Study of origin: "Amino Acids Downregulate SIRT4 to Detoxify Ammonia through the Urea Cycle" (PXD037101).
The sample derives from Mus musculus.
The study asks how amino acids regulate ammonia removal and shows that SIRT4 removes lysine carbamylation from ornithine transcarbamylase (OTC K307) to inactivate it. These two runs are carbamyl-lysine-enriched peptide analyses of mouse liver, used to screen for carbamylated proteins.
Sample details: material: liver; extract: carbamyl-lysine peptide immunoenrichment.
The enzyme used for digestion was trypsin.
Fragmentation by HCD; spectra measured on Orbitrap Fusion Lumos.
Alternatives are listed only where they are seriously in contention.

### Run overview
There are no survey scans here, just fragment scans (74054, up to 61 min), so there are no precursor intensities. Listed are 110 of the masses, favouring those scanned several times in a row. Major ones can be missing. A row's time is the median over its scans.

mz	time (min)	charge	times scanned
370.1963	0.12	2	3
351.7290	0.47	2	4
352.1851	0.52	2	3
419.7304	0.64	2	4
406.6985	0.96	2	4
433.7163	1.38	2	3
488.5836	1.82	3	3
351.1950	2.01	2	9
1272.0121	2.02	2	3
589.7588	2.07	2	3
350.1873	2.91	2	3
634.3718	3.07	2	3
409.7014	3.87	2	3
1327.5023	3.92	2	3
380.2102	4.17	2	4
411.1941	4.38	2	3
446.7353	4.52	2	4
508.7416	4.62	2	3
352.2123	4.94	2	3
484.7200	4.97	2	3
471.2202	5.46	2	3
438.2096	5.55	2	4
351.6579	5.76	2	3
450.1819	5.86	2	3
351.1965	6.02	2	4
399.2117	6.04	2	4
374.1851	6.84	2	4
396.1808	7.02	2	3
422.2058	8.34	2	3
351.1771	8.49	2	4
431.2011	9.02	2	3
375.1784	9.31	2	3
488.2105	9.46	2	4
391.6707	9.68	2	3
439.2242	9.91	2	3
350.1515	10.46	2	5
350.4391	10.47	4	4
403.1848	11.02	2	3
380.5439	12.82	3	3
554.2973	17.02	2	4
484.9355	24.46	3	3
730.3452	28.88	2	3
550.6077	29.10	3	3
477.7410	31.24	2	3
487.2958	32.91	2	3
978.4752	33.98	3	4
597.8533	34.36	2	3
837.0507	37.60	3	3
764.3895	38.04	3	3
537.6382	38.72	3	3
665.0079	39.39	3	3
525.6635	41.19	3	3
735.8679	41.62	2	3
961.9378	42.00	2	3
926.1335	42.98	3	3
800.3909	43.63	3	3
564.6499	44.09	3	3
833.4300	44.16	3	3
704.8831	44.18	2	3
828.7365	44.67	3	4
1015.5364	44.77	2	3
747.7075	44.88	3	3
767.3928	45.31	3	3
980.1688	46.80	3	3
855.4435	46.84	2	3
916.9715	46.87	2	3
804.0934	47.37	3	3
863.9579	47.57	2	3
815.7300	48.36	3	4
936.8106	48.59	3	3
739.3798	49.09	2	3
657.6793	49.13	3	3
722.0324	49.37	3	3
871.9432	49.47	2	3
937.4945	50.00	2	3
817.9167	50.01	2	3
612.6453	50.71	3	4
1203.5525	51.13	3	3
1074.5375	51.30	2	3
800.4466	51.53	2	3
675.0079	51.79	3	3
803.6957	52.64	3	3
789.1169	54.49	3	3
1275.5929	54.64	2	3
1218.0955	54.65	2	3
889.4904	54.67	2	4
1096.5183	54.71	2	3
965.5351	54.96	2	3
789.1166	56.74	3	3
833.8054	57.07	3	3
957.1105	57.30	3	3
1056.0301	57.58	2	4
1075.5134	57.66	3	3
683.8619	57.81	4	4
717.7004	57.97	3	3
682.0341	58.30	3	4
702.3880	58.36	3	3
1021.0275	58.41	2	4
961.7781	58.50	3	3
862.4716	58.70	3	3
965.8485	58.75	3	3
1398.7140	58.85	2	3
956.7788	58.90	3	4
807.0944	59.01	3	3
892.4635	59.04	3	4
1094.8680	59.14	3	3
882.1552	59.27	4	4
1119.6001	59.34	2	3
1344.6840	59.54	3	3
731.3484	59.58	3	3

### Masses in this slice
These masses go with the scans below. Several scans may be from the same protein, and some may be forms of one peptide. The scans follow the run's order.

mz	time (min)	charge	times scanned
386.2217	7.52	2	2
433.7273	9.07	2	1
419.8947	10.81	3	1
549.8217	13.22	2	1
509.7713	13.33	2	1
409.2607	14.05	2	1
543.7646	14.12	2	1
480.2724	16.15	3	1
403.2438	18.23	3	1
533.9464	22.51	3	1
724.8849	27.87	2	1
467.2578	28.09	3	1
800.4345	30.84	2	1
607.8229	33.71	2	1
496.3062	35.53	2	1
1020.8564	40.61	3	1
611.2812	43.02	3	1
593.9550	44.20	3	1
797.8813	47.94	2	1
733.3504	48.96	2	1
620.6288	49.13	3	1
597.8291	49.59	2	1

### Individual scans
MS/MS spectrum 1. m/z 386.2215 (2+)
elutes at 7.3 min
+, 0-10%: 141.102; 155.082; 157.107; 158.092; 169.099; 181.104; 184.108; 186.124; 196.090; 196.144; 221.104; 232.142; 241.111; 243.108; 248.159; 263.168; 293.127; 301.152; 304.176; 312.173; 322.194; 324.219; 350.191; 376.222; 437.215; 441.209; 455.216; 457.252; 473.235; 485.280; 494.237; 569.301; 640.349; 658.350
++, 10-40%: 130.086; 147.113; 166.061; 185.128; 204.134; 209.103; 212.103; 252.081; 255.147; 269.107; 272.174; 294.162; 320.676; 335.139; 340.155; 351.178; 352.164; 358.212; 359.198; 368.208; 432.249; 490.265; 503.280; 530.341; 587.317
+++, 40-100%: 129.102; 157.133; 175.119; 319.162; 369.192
Assigned peaks: 147.113: y1 | 248.159: y2 | 376.222: y3 | 490.265: y4 | 587.317: y5 | 294.162: y5^2+ | 658.350: y6 | 185.128: b2 | 129.102: y1-18 | 130.086: y1-17 | 358.212: y3-18 | 359.198: y3-17 | 473.235: y4-17 | 569.301: y5-18 | 640.349: y6-18 | 320.676: y6-18^2+ | 157.133: a2 | 441.209: internal PNQT
Putative peptide: LAPNQTK, 0.95

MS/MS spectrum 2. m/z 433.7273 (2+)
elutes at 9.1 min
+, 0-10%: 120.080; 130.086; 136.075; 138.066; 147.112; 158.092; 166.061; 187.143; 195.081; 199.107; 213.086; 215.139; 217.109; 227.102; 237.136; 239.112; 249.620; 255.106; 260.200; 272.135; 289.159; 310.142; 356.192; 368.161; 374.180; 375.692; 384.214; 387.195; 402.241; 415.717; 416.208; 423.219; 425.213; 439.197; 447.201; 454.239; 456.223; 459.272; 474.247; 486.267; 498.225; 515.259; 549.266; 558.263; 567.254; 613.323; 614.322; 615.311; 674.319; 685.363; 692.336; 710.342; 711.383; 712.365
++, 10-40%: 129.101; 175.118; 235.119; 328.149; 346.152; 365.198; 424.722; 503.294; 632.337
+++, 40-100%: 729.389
Assigned peaks: 175.118: y1 | 289.159: y2 | 503.294: y4 | 632.337: y5 | 729.389: y6 | 365.198: y6^2+ | 235.119: b2 | 692.336: b6 | 158.092: y1-17 | 272.135: y2-17 | 486.267: y4-17 | 614.322: y5-18 | 615.311: y5-17 | 711.383: y6-18 | 712.365: y6-17 | 356.192: y6-18^2+ | 217.109: b2-18 | 346.152: b3-18 | 447.201: b4-18 | 424.722: p-18^2+ | 425.213: p-17^2+ | 187.143: internal TI-28 | 199.107: internal PE-28 | 215.139: internal TI | 227.102: internal PE | 310.142: internal PET-18 | 328.149: internal PET
Putative peptide: HPETINR, 0.99

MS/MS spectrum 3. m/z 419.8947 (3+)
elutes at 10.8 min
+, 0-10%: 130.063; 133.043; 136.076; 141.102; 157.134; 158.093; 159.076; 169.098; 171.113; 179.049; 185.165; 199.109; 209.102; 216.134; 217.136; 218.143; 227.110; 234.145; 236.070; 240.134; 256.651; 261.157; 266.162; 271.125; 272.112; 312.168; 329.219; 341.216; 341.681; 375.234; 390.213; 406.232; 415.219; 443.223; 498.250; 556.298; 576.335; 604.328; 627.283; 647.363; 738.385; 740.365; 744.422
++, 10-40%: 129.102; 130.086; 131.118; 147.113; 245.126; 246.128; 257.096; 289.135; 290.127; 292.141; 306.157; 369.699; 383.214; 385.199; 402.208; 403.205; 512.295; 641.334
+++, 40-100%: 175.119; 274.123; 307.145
Assigned peaks: 147.113: y1 | 406.232: y4 | 576.335: y6 | 647.363: y7 | 744.422: y8 | 169.098: b2 | 240.134: b3 | 306.157: b6^2+ | 341.681: b7^2+ | 129.102: y1-18 | 130.086: y1-17 | 141.102: a2
Putative peptide: APAHHPAAVSTAK, 0.90

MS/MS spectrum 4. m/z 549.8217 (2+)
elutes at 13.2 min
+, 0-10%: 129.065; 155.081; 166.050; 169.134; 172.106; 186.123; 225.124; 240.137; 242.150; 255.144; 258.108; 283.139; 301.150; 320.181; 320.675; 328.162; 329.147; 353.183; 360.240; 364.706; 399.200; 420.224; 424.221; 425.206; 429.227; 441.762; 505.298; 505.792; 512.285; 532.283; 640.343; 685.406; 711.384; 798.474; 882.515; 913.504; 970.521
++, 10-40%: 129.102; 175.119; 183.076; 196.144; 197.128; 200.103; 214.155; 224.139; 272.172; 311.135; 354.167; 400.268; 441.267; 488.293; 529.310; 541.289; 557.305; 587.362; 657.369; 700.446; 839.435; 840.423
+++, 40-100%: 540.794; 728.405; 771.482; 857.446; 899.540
Assigned peaks: 175.119: y1 | 360.240: y2 | 488.293: y3 | 587.362: y4 | 700.446: y5 | 771.482: y6 | 899.540: y7 | 200.103: b2 | 328.162: b3 | 399.200: b4 | 512.285: b5 | 882.515: y7-17 | 441.762: y7-17^2+ | 505.792: y8-17^2+ | 183.076: b2-17 | 311.135: b3-17 | 172.106: a2
Putative peptide: AQQALVQK[+57.0215]R, 0.90

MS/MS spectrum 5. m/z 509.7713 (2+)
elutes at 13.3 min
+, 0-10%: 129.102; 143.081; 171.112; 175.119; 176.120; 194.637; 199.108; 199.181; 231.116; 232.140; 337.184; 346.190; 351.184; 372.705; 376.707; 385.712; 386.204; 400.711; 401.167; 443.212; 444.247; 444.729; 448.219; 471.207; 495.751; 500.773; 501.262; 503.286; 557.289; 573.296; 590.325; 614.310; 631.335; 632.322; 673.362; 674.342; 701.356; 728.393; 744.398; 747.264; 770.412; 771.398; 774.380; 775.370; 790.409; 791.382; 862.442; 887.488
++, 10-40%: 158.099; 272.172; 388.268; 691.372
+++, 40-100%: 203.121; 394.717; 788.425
Assigned peaks: 788.425: y8 | 394.717: y8^2+ | 887.488: y9 | 444.247: y9^2+ | 231.116: b2 | 701.356: b7 | 129.102: y1-18 | 770.412: y8-18 | 771.398: y8-17 | 385.712: y8-18^2+ | 386.204: y8-17^2+ | 203.121: a2 | 673.362: a7 | 500.773: p-18^2+ | 501.262: p-17^2+ | 143.081: internal AA | 171.112: internal VA
Putative peptide: MVAALQSGNK, 0.55

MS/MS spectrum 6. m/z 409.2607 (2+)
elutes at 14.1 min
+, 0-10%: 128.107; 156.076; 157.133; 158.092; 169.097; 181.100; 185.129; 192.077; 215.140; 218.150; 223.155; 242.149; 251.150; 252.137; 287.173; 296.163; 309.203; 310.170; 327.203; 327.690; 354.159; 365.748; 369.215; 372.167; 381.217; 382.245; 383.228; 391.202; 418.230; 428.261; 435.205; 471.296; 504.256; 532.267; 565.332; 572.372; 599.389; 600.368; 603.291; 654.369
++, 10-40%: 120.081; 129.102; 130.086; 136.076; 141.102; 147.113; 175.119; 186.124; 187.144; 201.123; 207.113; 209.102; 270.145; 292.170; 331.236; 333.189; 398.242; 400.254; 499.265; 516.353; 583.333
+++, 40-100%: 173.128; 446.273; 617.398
Assigned peaks: 147.113: y1 | 218.150: y2 | 331.236: y3 | 516.353: y4 | 617.398: y5 | 309.203: y5^2+ | 365.748: y6^2+ | 201.123: b2 | 600.368: b5 | 129.102: y1-18 | 130.086: y1-17 | 599.389: y5-18 | 327.203: b6-18^2+ | 173.128: a2 | 400.254: p-18^2+ | 471.296: internal TK[+57.0215]LA
Putative peptide: SLTK[+57.0215]LAK, 0.90

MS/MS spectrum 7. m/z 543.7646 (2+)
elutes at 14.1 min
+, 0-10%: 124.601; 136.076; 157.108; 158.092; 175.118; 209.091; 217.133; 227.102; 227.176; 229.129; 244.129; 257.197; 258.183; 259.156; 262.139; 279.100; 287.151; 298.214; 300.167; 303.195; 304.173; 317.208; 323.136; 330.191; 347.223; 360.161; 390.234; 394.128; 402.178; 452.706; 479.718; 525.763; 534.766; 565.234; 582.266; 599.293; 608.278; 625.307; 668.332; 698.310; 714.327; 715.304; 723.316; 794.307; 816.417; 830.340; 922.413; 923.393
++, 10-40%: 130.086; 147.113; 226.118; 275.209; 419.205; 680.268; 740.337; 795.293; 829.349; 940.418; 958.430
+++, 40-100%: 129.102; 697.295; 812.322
Assigned peaks: 147.113: y1 | 275.209: y2 | 390.234: y3 | 668.332: y5 | 304.173: b2 | 419.205: b3 | 582.266: b4 | 697.295: b5 | 812.322: b6 | 940.418: b7 | 129.102: y1-18 | 130.086: y1-17 | 257.197: y2-18 | 258.183: y2-17 | 244.129: y4-18^2+ | 287.151: b2-17 | 402.178: b3-17 | 565.234: b4-17 | 680.268: b5-17 | 794.307: b6-18 | 795.293: b6-17 | 922.413: b7-18 | 923.393: b7-17 | 534.766: p-18^2+ | 279.100: internal DY | 394.128: internal DYD | 136.076: immonium Y
Putative peptide: RFDYDDKK, 0.99

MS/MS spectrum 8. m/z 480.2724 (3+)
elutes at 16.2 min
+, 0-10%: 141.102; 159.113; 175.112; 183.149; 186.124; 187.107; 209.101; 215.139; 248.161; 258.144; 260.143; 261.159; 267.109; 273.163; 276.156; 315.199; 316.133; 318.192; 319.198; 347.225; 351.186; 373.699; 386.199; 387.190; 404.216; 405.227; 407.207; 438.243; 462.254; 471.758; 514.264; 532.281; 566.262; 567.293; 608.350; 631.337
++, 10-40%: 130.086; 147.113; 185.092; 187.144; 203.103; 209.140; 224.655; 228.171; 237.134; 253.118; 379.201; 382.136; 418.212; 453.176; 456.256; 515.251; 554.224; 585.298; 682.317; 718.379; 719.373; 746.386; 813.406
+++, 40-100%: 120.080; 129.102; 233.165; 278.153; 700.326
Assigned peaks: 147.113: y1 | 276.156: y2 | 404.216: y3 | 532.281: y4 | 631.337: y5 | 718.379: y6 | 237.134: b2 | 261.159: b4^2+ | 608.350: b5 | 129.102: y1-18 | 130.086: y1-17 | 258.144: y2-18 | 386.199: y3-18 | 387.190: y3-17 | 514.264: y4-18 | 515.251: y4-17 | 318.192: b3-18 | 209.140: a2
Putative peptide: HVVK[+57.0215]SISVQQEK, 0.75

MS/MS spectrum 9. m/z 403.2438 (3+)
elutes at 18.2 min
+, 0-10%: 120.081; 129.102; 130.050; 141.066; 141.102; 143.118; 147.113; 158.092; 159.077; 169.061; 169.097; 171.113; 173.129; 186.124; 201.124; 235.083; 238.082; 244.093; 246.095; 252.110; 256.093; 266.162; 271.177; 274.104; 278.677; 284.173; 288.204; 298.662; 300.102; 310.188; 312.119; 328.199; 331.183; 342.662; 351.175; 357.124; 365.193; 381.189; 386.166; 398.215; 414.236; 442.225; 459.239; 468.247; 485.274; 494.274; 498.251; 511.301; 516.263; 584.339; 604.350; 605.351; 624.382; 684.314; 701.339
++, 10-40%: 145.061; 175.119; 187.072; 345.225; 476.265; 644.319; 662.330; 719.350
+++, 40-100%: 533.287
Assigned peaks: 147.113: y1 | 284.173: y2 | 398.215: y3 | 511.301: y4 | 624.382: y5 | 171.113: b2 | 485.274: b4 | 584.339: b5 | 129.102: y1-18 | 266.162: y2-18 | 381.189: y3-17 | 494.274: y4-17 | 468.247: b4-17 | 143.118: a2
Putative peptide: AVK[+57.0215]EVLLNHK, 0.35

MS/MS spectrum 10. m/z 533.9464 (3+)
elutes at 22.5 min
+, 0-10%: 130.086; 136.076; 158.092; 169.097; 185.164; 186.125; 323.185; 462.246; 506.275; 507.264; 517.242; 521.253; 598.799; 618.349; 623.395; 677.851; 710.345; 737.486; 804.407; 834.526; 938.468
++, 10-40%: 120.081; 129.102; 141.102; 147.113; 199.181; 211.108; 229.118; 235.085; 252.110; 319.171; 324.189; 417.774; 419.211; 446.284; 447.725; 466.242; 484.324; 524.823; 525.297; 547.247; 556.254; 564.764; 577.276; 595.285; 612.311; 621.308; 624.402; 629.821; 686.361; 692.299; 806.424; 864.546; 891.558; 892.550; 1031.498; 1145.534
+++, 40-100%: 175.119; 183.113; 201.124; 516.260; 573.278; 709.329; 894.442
Assigned peaks: 175.119: y1 | 319.171: y3 | 466.242: y4 | 595.285: y5 | 709.329: y6 | 894.442: y7 | 447.725: y7^2+ | 1031.498: y8 | 516.260: y8^2+ | 1145.534: y9 | 573.278: y9^2+ | 629.821: y10^2+ | 686.361: y11^2+ | 229.118: b2 | 158.092: y1-17 | 577.276: y5-18 | 692.299: y6-17 | 564.764: y9-17^2+ | 621.308: y10-17^2+ | 677.851: y11-17^2+ | 211.108: b2-18 | 324.189: b3-18 | 201.124: a2 | 252.110: internal NH | 323.185: internal HK[+57.0215] | 120.081: immonium F
Putative peptide: EVLLNHK[+57.0215]NEFSGR, 0.90

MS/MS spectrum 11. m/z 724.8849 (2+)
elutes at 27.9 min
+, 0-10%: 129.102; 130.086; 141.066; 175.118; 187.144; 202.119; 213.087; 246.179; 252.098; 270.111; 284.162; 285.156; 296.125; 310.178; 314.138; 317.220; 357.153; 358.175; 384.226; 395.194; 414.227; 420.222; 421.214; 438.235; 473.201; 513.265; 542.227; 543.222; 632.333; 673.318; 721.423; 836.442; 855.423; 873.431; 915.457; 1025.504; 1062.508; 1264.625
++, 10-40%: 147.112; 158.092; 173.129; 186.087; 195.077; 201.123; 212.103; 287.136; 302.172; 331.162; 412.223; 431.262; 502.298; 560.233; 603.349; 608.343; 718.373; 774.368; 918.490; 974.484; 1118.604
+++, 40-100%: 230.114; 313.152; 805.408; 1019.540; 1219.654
Assigned peaks: 147.112: y1 | 246.179: y2 | 317.220: y3 | 431.262: y4 | 502.298: y5 | 603.349: y6 | 718.373: y7 | 805.408: y8 | 918.490: y9 | 1019.540: y10 | 1118.604: y11 | 1219.654: y12 | 230.114: b2 | 331.162: b3 | 129.102: y1-18 | 130.086: y1-17 | 212.103: b2-18 | 213.087: b2-17 | 313.152: b3-18 | 314.138: b3-17 | 412.223: b4-18 | 513.265: b5-18 | 202.119: a2 | 173.129: internal TV-28 | 201.123: internal TV | 284.162: internal TVT-18 | 285.156: internal NAV | 287.136: internal TAN | 302.172: internal TVT | 358.175: internal TANA
Putative peptide: TQTVTISDTANAVK, 0.99
Probable second peptide in the scan: NAGNEQDLGIQYK, charge 2, m/z 725.35; its peaks: 186.087: b2 | 310.178: y2 | 357.153: b4 | 438.235: y3 | 608.343: y5 | 721.423: y6 | 1264.625: y11

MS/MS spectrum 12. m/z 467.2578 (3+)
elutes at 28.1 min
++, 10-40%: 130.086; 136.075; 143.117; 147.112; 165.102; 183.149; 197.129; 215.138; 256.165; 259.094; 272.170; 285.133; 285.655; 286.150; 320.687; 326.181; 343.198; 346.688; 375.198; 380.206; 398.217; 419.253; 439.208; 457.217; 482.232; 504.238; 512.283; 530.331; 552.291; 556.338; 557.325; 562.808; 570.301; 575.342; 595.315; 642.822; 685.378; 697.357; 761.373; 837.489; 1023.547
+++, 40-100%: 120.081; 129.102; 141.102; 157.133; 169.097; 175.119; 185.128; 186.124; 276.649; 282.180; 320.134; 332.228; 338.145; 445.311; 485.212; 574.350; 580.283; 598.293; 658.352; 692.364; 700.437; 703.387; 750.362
Assigned peaks: 147.112: y1 | 332.228: y2 | 445.311: y3 | 574.350: y4 | 703.387: y5 | 338.145: b3 | 485.212: b4 | 598.293: b5 | 697.357: b6 | 129.102: y1-18 | 130.086: y1-17 | 556.338: y4-18 | 557.325: y4-17 | 685.378: y5-18 | 343.198: y5-18^2+ | 320.134: b3-18 | 580.283: b5-18 | 457.217: a4 | 570.301: a5 | 398.217: internal HFL | 120.081: immonium F
Putative peptide: EAHFLVEELK[+57.0215]K, 0.90

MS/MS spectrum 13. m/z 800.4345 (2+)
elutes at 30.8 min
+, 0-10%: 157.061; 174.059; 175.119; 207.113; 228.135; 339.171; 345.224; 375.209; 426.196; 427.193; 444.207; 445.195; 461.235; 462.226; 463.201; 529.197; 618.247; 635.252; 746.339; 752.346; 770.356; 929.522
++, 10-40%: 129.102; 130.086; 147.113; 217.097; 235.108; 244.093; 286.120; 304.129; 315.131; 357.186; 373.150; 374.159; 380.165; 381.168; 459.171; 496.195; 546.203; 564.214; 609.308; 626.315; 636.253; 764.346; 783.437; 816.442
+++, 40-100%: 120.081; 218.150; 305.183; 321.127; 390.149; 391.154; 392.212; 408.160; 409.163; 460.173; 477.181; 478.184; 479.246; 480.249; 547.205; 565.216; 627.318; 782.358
Assigned peaks: 147.113: y1 | 816.442: y7 | 929.522: y8 | 228.135: b2 | 129.102: y1-18 | 130.086: y1-17 | 339.171: b3-18
Putative peptide: LNEEK[+57.0215]IAQLEEVK, 0.35

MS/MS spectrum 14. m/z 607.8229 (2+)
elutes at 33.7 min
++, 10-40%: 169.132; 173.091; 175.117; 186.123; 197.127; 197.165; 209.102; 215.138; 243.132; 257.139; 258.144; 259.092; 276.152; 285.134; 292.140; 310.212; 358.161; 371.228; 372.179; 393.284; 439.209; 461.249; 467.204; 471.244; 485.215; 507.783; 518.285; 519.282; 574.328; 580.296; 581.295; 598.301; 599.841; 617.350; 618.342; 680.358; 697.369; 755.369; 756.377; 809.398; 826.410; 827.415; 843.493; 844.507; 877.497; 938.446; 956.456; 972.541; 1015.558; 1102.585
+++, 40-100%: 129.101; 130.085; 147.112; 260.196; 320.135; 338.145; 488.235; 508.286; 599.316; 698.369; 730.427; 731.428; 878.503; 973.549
Against scan 12, the neutral mass is about 185.12 Da lighter. The peaks in common include scan 12's b3, b4, b5, b6 and y1. Shifted by that mass: that scan's y3 to 260.196 (y2 here).
Assigned peaks: 147.112: y1 | 260.196: y2 | 518.285: y4 | 617.350: y5 | 730.427: y6 | 877.497: y7 | 507.783: y8^2+ | 338.145: b3 | 485.215: b4 | 598.301: b5 | 697.369: b6 | 826.410: b7 | 129.101: y1-18 | 130.085: y1-17 | 371.228: y3-18 | 320.135: b3-18 | 467.204: b4-18 | 580.296: b5-18 | 173.091: a2 | 599.316: p-17^2+ | 358.161: internal VEE | 372.179: internal EEL | 471.244: internal LVEE
Putative peptide: EAHFLVEELK, 0.99

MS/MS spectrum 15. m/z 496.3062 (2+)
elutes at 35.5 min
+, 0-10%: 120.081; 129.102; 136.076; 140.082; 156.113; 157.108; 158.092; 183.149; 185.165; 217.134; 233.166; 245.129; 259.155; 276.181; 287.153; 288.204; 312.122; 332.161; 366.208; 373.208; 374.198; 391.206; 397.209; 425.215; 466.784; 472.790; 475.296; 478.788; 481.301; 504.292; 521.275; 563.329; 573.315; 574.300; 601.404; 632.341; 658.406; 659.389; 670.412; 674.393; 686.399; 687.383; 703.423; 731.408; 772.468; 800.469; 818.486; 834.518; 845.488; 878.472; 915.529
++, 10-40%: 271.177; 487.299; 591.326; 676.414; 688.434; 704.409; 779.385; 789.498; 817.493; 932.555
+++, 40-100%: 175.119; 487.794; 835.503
Assigned peaks: 175.119: y1 | 288.204: y2 | 601.404: y5 | 688.434: y6 | 835.503: y7 | 391.206: b3 | 504.292: b4 | 591.326: b5 | 704.409: b6 | 817.493: b7 | 157.108: y1-18 | 158.092: y1-17 | 271.177: y2-17 | 287.153: b2-17 | 573.315: b5-18 | 574.300: b5-17 | 686.399: b6-18 | 687.383: b6-17 | 800.469: b7-17 | 276.181: a2 | 563.329: a5 | 676.414: a6 | 789.498: a7 | 487.299: p-18^2+ | 487.794: p-17^2+ | 120.081: immonium F
Putative peptide: RFSLSILR, 0.99

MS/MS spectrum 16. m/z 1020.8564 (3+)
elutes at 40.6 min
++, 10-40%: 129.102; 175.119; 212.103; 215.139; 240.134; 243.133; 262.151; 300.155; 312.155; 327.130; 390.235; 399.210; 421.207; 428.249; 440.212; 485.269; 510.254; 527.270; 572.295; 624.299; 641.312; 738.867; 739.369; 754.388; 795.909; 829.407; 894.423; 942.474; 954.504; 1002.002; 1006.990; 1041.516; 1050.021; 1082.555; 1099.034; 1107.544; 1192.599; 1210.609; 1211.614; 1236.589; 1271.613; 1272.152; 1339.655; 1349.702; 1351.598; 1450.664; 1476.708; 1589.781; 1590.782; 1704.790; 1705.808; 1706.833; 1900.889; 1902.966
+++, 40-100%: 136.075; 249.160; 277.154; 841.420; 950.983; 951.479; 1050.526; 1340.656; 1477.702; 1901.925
Assigned peaks: 175.119: y1 | 262.151: y2 | 399.210: y3 | 527.270: y4 | 641.312: y5 | 754.388: y6 | 841.420: y7 | 954.504: y8 | 1082.555: y9 | 1211.614: y10 | 1340.656: y11 | 1477.702: y12 | 739.369: y12^2+ | 1590.782: y13 | 795.909: y13^2+ | 1705.808: y14 | 1901.925: y16 | 951.479: y16^2+ | 1002.002: y17^2+ | 1050.526: y18^2+ | 1107.544: y19^2+ | 1192.599: y21^2+ | 1271.613: y23^2+ | 277.154: b2 | 390.235: b3 | 1210.609: b22^2+ | 312.155: y5-18^2+ | 894.423: y15-17^2+ | 942.474: y16-18^2+ | 1099.034: y19-17^2+ | 1041.516: b10-17 | 249.160: a2 | 212.103: internal NP | 215.139: internal LE-28 | 243.133: internal LE | 300.155: internal LEG | 428.249: internal LSLN | 510.254: internal PTPVD | 136.075: immonium Y
Putative peptide: LYLEGTGINPTPVDLHEQ[+0.9840]QLSLNQHSR, 0.85; LYLEGTGINPTPVDLHEQQ[+0.9840]LSLNQHSR, 0.10
The site of the modification is ambiguous.

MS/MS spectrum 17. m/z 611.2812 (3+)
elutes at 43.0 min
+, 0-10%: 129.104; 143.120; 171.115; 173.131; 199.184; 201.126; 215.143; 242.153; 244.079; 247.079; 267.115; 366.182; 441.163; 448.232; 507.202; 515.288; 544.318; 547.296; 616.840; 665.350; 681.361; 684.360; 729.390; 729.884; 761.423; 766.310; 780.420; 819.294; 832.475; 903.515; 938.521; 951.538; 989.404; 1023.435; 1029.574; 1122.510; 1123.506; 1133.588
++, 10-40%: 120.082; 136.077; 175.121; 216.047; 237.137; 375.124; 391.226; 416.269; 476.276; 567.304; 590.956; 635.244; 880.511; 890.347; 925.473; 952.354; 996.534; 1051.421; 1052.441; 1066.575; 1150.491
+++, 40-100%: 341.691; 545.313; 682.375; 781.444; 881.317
Assigned peaks: nothing assigned
Putative peptide: no reliable match

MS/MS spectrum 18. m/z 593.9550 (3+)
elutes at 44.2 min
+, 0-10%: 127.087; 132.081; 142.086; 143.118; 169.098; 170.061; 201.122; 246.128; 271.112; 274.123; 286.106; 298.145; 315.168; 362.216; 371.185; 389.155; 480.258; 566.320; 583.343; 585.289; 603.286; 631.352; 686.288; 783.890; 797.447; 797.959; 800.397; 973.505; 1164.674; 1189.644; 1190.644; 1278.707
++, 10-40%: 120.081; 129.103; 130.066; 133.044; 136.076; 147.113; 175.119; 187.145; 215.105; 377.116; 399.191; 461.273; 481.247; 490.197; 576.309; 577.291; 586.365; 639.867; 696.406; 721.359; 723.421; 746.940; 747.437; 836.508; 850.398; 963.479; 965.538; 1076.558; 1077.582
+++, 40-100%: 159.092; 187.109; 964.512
Assigned peaks: 147.113: y1 | 461.273: y3 | 721.359: y5 | 850.398: y6 | 963.479: y7 | 1076.558: y8 | 1189.644: y9 | 215.105: b2 | 129.103: y1-18 | 130.066: y2-17^2+ | 298.145: b3-18 | 686.288: b6-18 | 187.109: a2 | 377.116: internal TDC[+57.0215] | 490.197: internal TDC[+57.0215]L | 133.044: immonium C(cam) | 1190.644: y9 isotope
Putative peptide: DVTDC[+57.0215]LLIEMEK[+57.0215]EK, 0.55; DVTDC[+57.0215]LLIEMEKE[+57.0215]K, 0.15
The site of the modification is ambiguous.

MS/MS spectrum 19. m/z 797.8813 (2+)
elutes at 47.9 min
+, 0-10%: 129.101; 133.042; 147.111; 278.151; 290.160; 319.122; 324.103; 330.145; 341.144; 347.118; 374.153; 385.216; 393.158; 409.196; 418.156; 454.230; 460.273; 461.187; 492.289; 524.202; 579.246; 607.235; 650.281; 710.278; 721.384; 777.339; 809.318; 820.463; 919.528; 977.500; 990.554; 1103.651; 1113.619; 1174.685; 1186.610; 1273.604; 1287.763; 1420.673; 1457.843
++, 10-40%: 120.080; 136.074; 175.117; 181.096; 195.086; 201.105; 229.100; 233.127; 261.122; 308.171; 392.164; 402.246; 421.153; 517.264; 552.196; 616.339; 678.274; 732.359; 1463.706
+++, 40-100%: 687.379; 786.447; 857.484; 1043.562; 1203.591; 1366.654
Assigned peaks: 175.117: y1 | 402.246: y3 | 616.339: y5 | 687.379: y6 | 786.447: y7 | 857.484: y8 | 1043.562: y9 | 1203.591: y10 | 1366.654: y11 | 1463.706: y12 | 732.359: y12^2+ | 229.100: b2 | 392.164: b3 | 552.196: b4 | 809.318: b6 | 385.216: y3-17 | 374.153: b3-18 | 201.105: a2 | 524.202: a4 | 233.127: internal PY-28 | 261.122: internal PY | 319.122: internal C[+57.0215]W-28 | 324.103: internal YC[+57.0215] | 347.118: internal C[+57.0215]W | 418.156: internal C[+57.0215]WA | 421.153: internal PYC[+57.0215] | 607.235: internal PYC[+57.0215]W | 678.274: internal PYC[+57.0215]WA | 777.339: internal PYC[+57.0215]WAV | 133.042: immonium C(cam) | 136.074: immonium Y
Putative peptide: MPYC[+57.0215]WAVAVDNLR, 0.99

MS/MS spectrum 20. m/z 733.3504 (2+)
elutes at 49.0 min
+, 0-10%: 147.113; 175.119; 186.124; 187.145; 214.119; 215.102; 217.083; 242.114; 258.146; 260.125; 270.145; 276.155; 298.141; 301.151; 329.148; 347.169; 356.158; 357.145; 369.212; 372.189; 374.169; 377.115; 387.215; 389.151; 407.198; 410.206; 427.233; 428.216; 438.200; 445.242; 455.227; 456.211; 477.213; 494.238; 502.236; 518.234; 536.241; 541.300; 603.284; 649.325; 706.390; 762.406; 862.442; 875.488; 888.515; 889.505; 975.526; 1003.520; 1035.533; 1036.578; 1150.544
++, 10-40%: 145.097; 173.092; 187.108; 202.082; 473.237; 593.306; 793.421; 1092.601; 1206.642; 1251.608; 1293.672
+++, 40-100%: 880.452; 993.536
Assigned peaks: 147.113: y1 | 276.155: y2 | 407.198: y3 | 536.241: y4 | 649.325: y5 | 762.406: y6 | 875.488: y7 | 1035.533: y8 | 1150.544: y9 | 1251.608: y10 | 215.102: b2 | 258.146: y2-18 | 518.234: y4-18 | 298.141: b3-18 | 187.108: a2
Putative peptide: DVTDC[+57.0215]LLIEMEK, 0.99
Probable second peptide in the scan: TASNVISSIVFGDR, charge 2, m/z 733.39; its peaks: 173.092: b2 | 175.119: y1 | 260.125: b3 | 347.169: y3 | 374.169: b4 | 473.237: b5 | 494.238: y4 | 593.306: y5 | 706.390: y6 | 793.421: y7 | 880.452: y8 | 993.536: y9 | 1092.601: y10 | 1206.642: y11

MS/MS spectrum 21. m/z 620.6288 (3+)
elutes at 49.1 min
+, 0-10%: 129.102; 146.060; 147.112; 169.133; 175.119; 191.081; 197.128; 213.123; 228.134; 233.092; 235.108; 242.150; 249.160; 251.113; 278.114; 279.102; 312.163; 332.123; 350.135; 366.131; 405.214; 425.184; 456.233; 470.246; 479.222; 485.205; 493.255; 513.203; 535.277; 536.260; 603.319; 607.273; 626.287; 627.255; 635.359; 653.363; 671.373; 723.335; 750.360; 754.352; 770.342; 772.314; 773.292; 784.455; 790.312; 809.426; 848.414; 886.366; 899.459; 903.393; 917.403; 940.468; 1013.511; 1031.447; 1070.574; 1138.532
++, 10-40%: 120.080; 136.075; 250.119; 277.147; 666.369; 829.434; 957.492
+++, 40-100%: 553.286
Assigned peaks: 175.119: y1 | 456.233: y4 | 553.286: y5 | 277.147: y5^2+ | 666.369: y6 | 829.434: y7 | 957.492: y8 | 1070.574: y9 | 278.114: b2 | 425.184: b3 | 790.312: b6 | 903.393: b7 | 1031.447: b8 | 535.277: y5-18 | 536.260: y5-17 | 940.468: y8-17 | 470.246: y8-18^2+ | 886.366: b7-17 | 250.119: a2 | 235.108: internal FS | 242.150: internal LQ | 332.123: internal FSD-18 | 350.135: internal FSD | 366.131: internal SDY | 405.214: internal YLQ | 513.203: internal YFSD | 120.080: immonium F | 136.075: immonium Y
Putative peptide: NYFSDYLQYLPGSHR, 0.99

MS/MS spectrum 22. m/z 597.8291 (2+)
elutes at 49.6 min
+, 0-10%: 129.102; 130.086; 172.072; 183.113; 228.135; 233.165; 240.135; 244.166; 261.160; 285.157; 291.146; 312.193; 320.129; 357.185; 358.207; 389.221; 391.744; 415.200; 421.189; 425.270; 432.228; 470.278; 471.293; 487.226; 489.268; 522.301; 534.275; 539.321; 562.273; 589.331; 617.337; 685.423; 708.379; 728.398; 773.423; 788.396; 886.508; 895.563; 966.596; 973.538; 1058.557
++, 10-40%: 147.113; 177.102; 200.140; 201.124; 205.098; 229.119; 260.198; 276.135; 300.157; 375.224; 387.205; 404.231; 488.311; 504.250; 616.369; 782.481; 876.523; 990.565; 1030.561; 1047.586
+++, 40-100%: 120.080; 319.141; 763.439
Assigned peaks: 147.113: y1 | 260.198: y2 | 375.224: y3 | 488.311: y4 | 616.369: y5 | 763.439: y6 | 876.523: y7 | 990.565: y8 | 1047.586: y9 | 205.098: b2 | 319.141: b3 | 432.228: b4 | 129.102: y1-18 | 130.086: y1-17 | 973.538: y8-17 | 1030.561: y9-17 | 415.200: b4-17 | 562.273: b5-17 | 177.102: a2 | 291.146: a3 | 404.231: a4 | 172.072: internal GN | 200.140: internal NI-28 | 201.124: internal LD-28 | 228.135: internal NI | 229.119: internal LD | 233.165: internal IF-28 | 261.160: internal IF | 276.135: internal FQ | 285.157: internal GNI | 389.221: internal IFQ | 504.250: internal FQLD | 120.080: immonium F
Putative peptide: FGNIFQLDLK, 0.99

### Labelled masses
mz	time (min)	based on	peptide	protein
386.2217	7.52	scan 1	LAPNQTK	Epb41
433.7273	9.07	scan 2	HPETINR	Arfgef1
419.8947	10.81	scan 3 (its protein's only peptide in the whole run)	APAHHPAAVSTAK	Rrp12 (rests on one peptide)
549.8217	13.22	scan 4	AQQALVQK[+57.0215]R	Atp5pb
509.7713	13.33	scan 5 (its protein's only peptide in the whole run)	MVAALQSGNK (uncertain)	Or5b21, if the peptide is right (rests on one peptide)
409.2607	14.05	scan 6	SLTK[+57.0215]LAK	Cyp2e1
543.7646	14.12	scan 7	RFDYDDKK	Cyp2e1
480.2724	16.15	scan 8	HVVK[+57.0215]SISVQQEK (uncertain)	Atp5pb, if the peptide is right
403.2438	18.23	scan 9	AVK[+57.0215]EVLLNHK (only a guess)	Cyp2e1, if the peptide is right
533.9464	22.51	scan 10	EVLLNHK[+57.0215]NEFSGR	Cyp2e1
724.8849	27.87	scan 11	TQTVTISDTANAVK	Epb41
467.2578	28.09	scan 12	EAHFLVEELK[+57.0215]K	Cyp2e1
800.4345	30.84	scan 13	LNEEK[+57.0215]IAQLEEVK (only a guess)	Atp5pb, if the peptide is right
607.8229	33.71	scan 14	EAHFLVEELK	Cyp2e1
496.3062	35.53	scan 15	RFSLSILR	Cyp2e1
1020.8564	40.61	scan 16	LYLEGTGINPTPVDLHEQ[+0.9840]QLSLNQHSR (site uncertain)	Nadk2
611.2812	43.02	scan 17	not assigned	-
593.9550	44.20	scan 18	DVTDC[+57.0215]LLIEMEK[+57.0215]EK (uncertain)	Cyp2e1, if the peptide is right
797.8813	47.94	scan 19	MPYC[+57.0215]WAVAVDNLR	Nadk2
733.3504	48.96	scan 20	DVTDC[+57.0215]LLIEMEK	Cyp2e1
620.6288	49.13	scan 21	NYFSDYLQYLPGSHR	Cyp2e1
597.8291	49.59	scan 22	FGNIFQLDLK	Cyp2e1

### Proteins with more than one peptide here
- Scans 1 and 11: 2 peptides of Protein 4.1 (Epb41, P48193). These scans cover residues 356-362 and 728-741 of its 858 residues.
- Scans 6, 7, 10, 12, 14, 15, 20, 21 and 22: 9 peptides of Cytochrome P450 2E1 (Cyp2e1, Q05421). These scans cover residues 42-51, 56-62, 88-100, 127-134, 150-160, 188-195, 219-233 and 264-275 of its 493 residues. Scans 9 and 18 may belong here too.
- Scans 16 and 19: 2 peptides of NAD kinase 2, mitochondrial (Nadk2, Q8C5H8). These scans cover residues 212-238 and 276-288 of its 452 residues.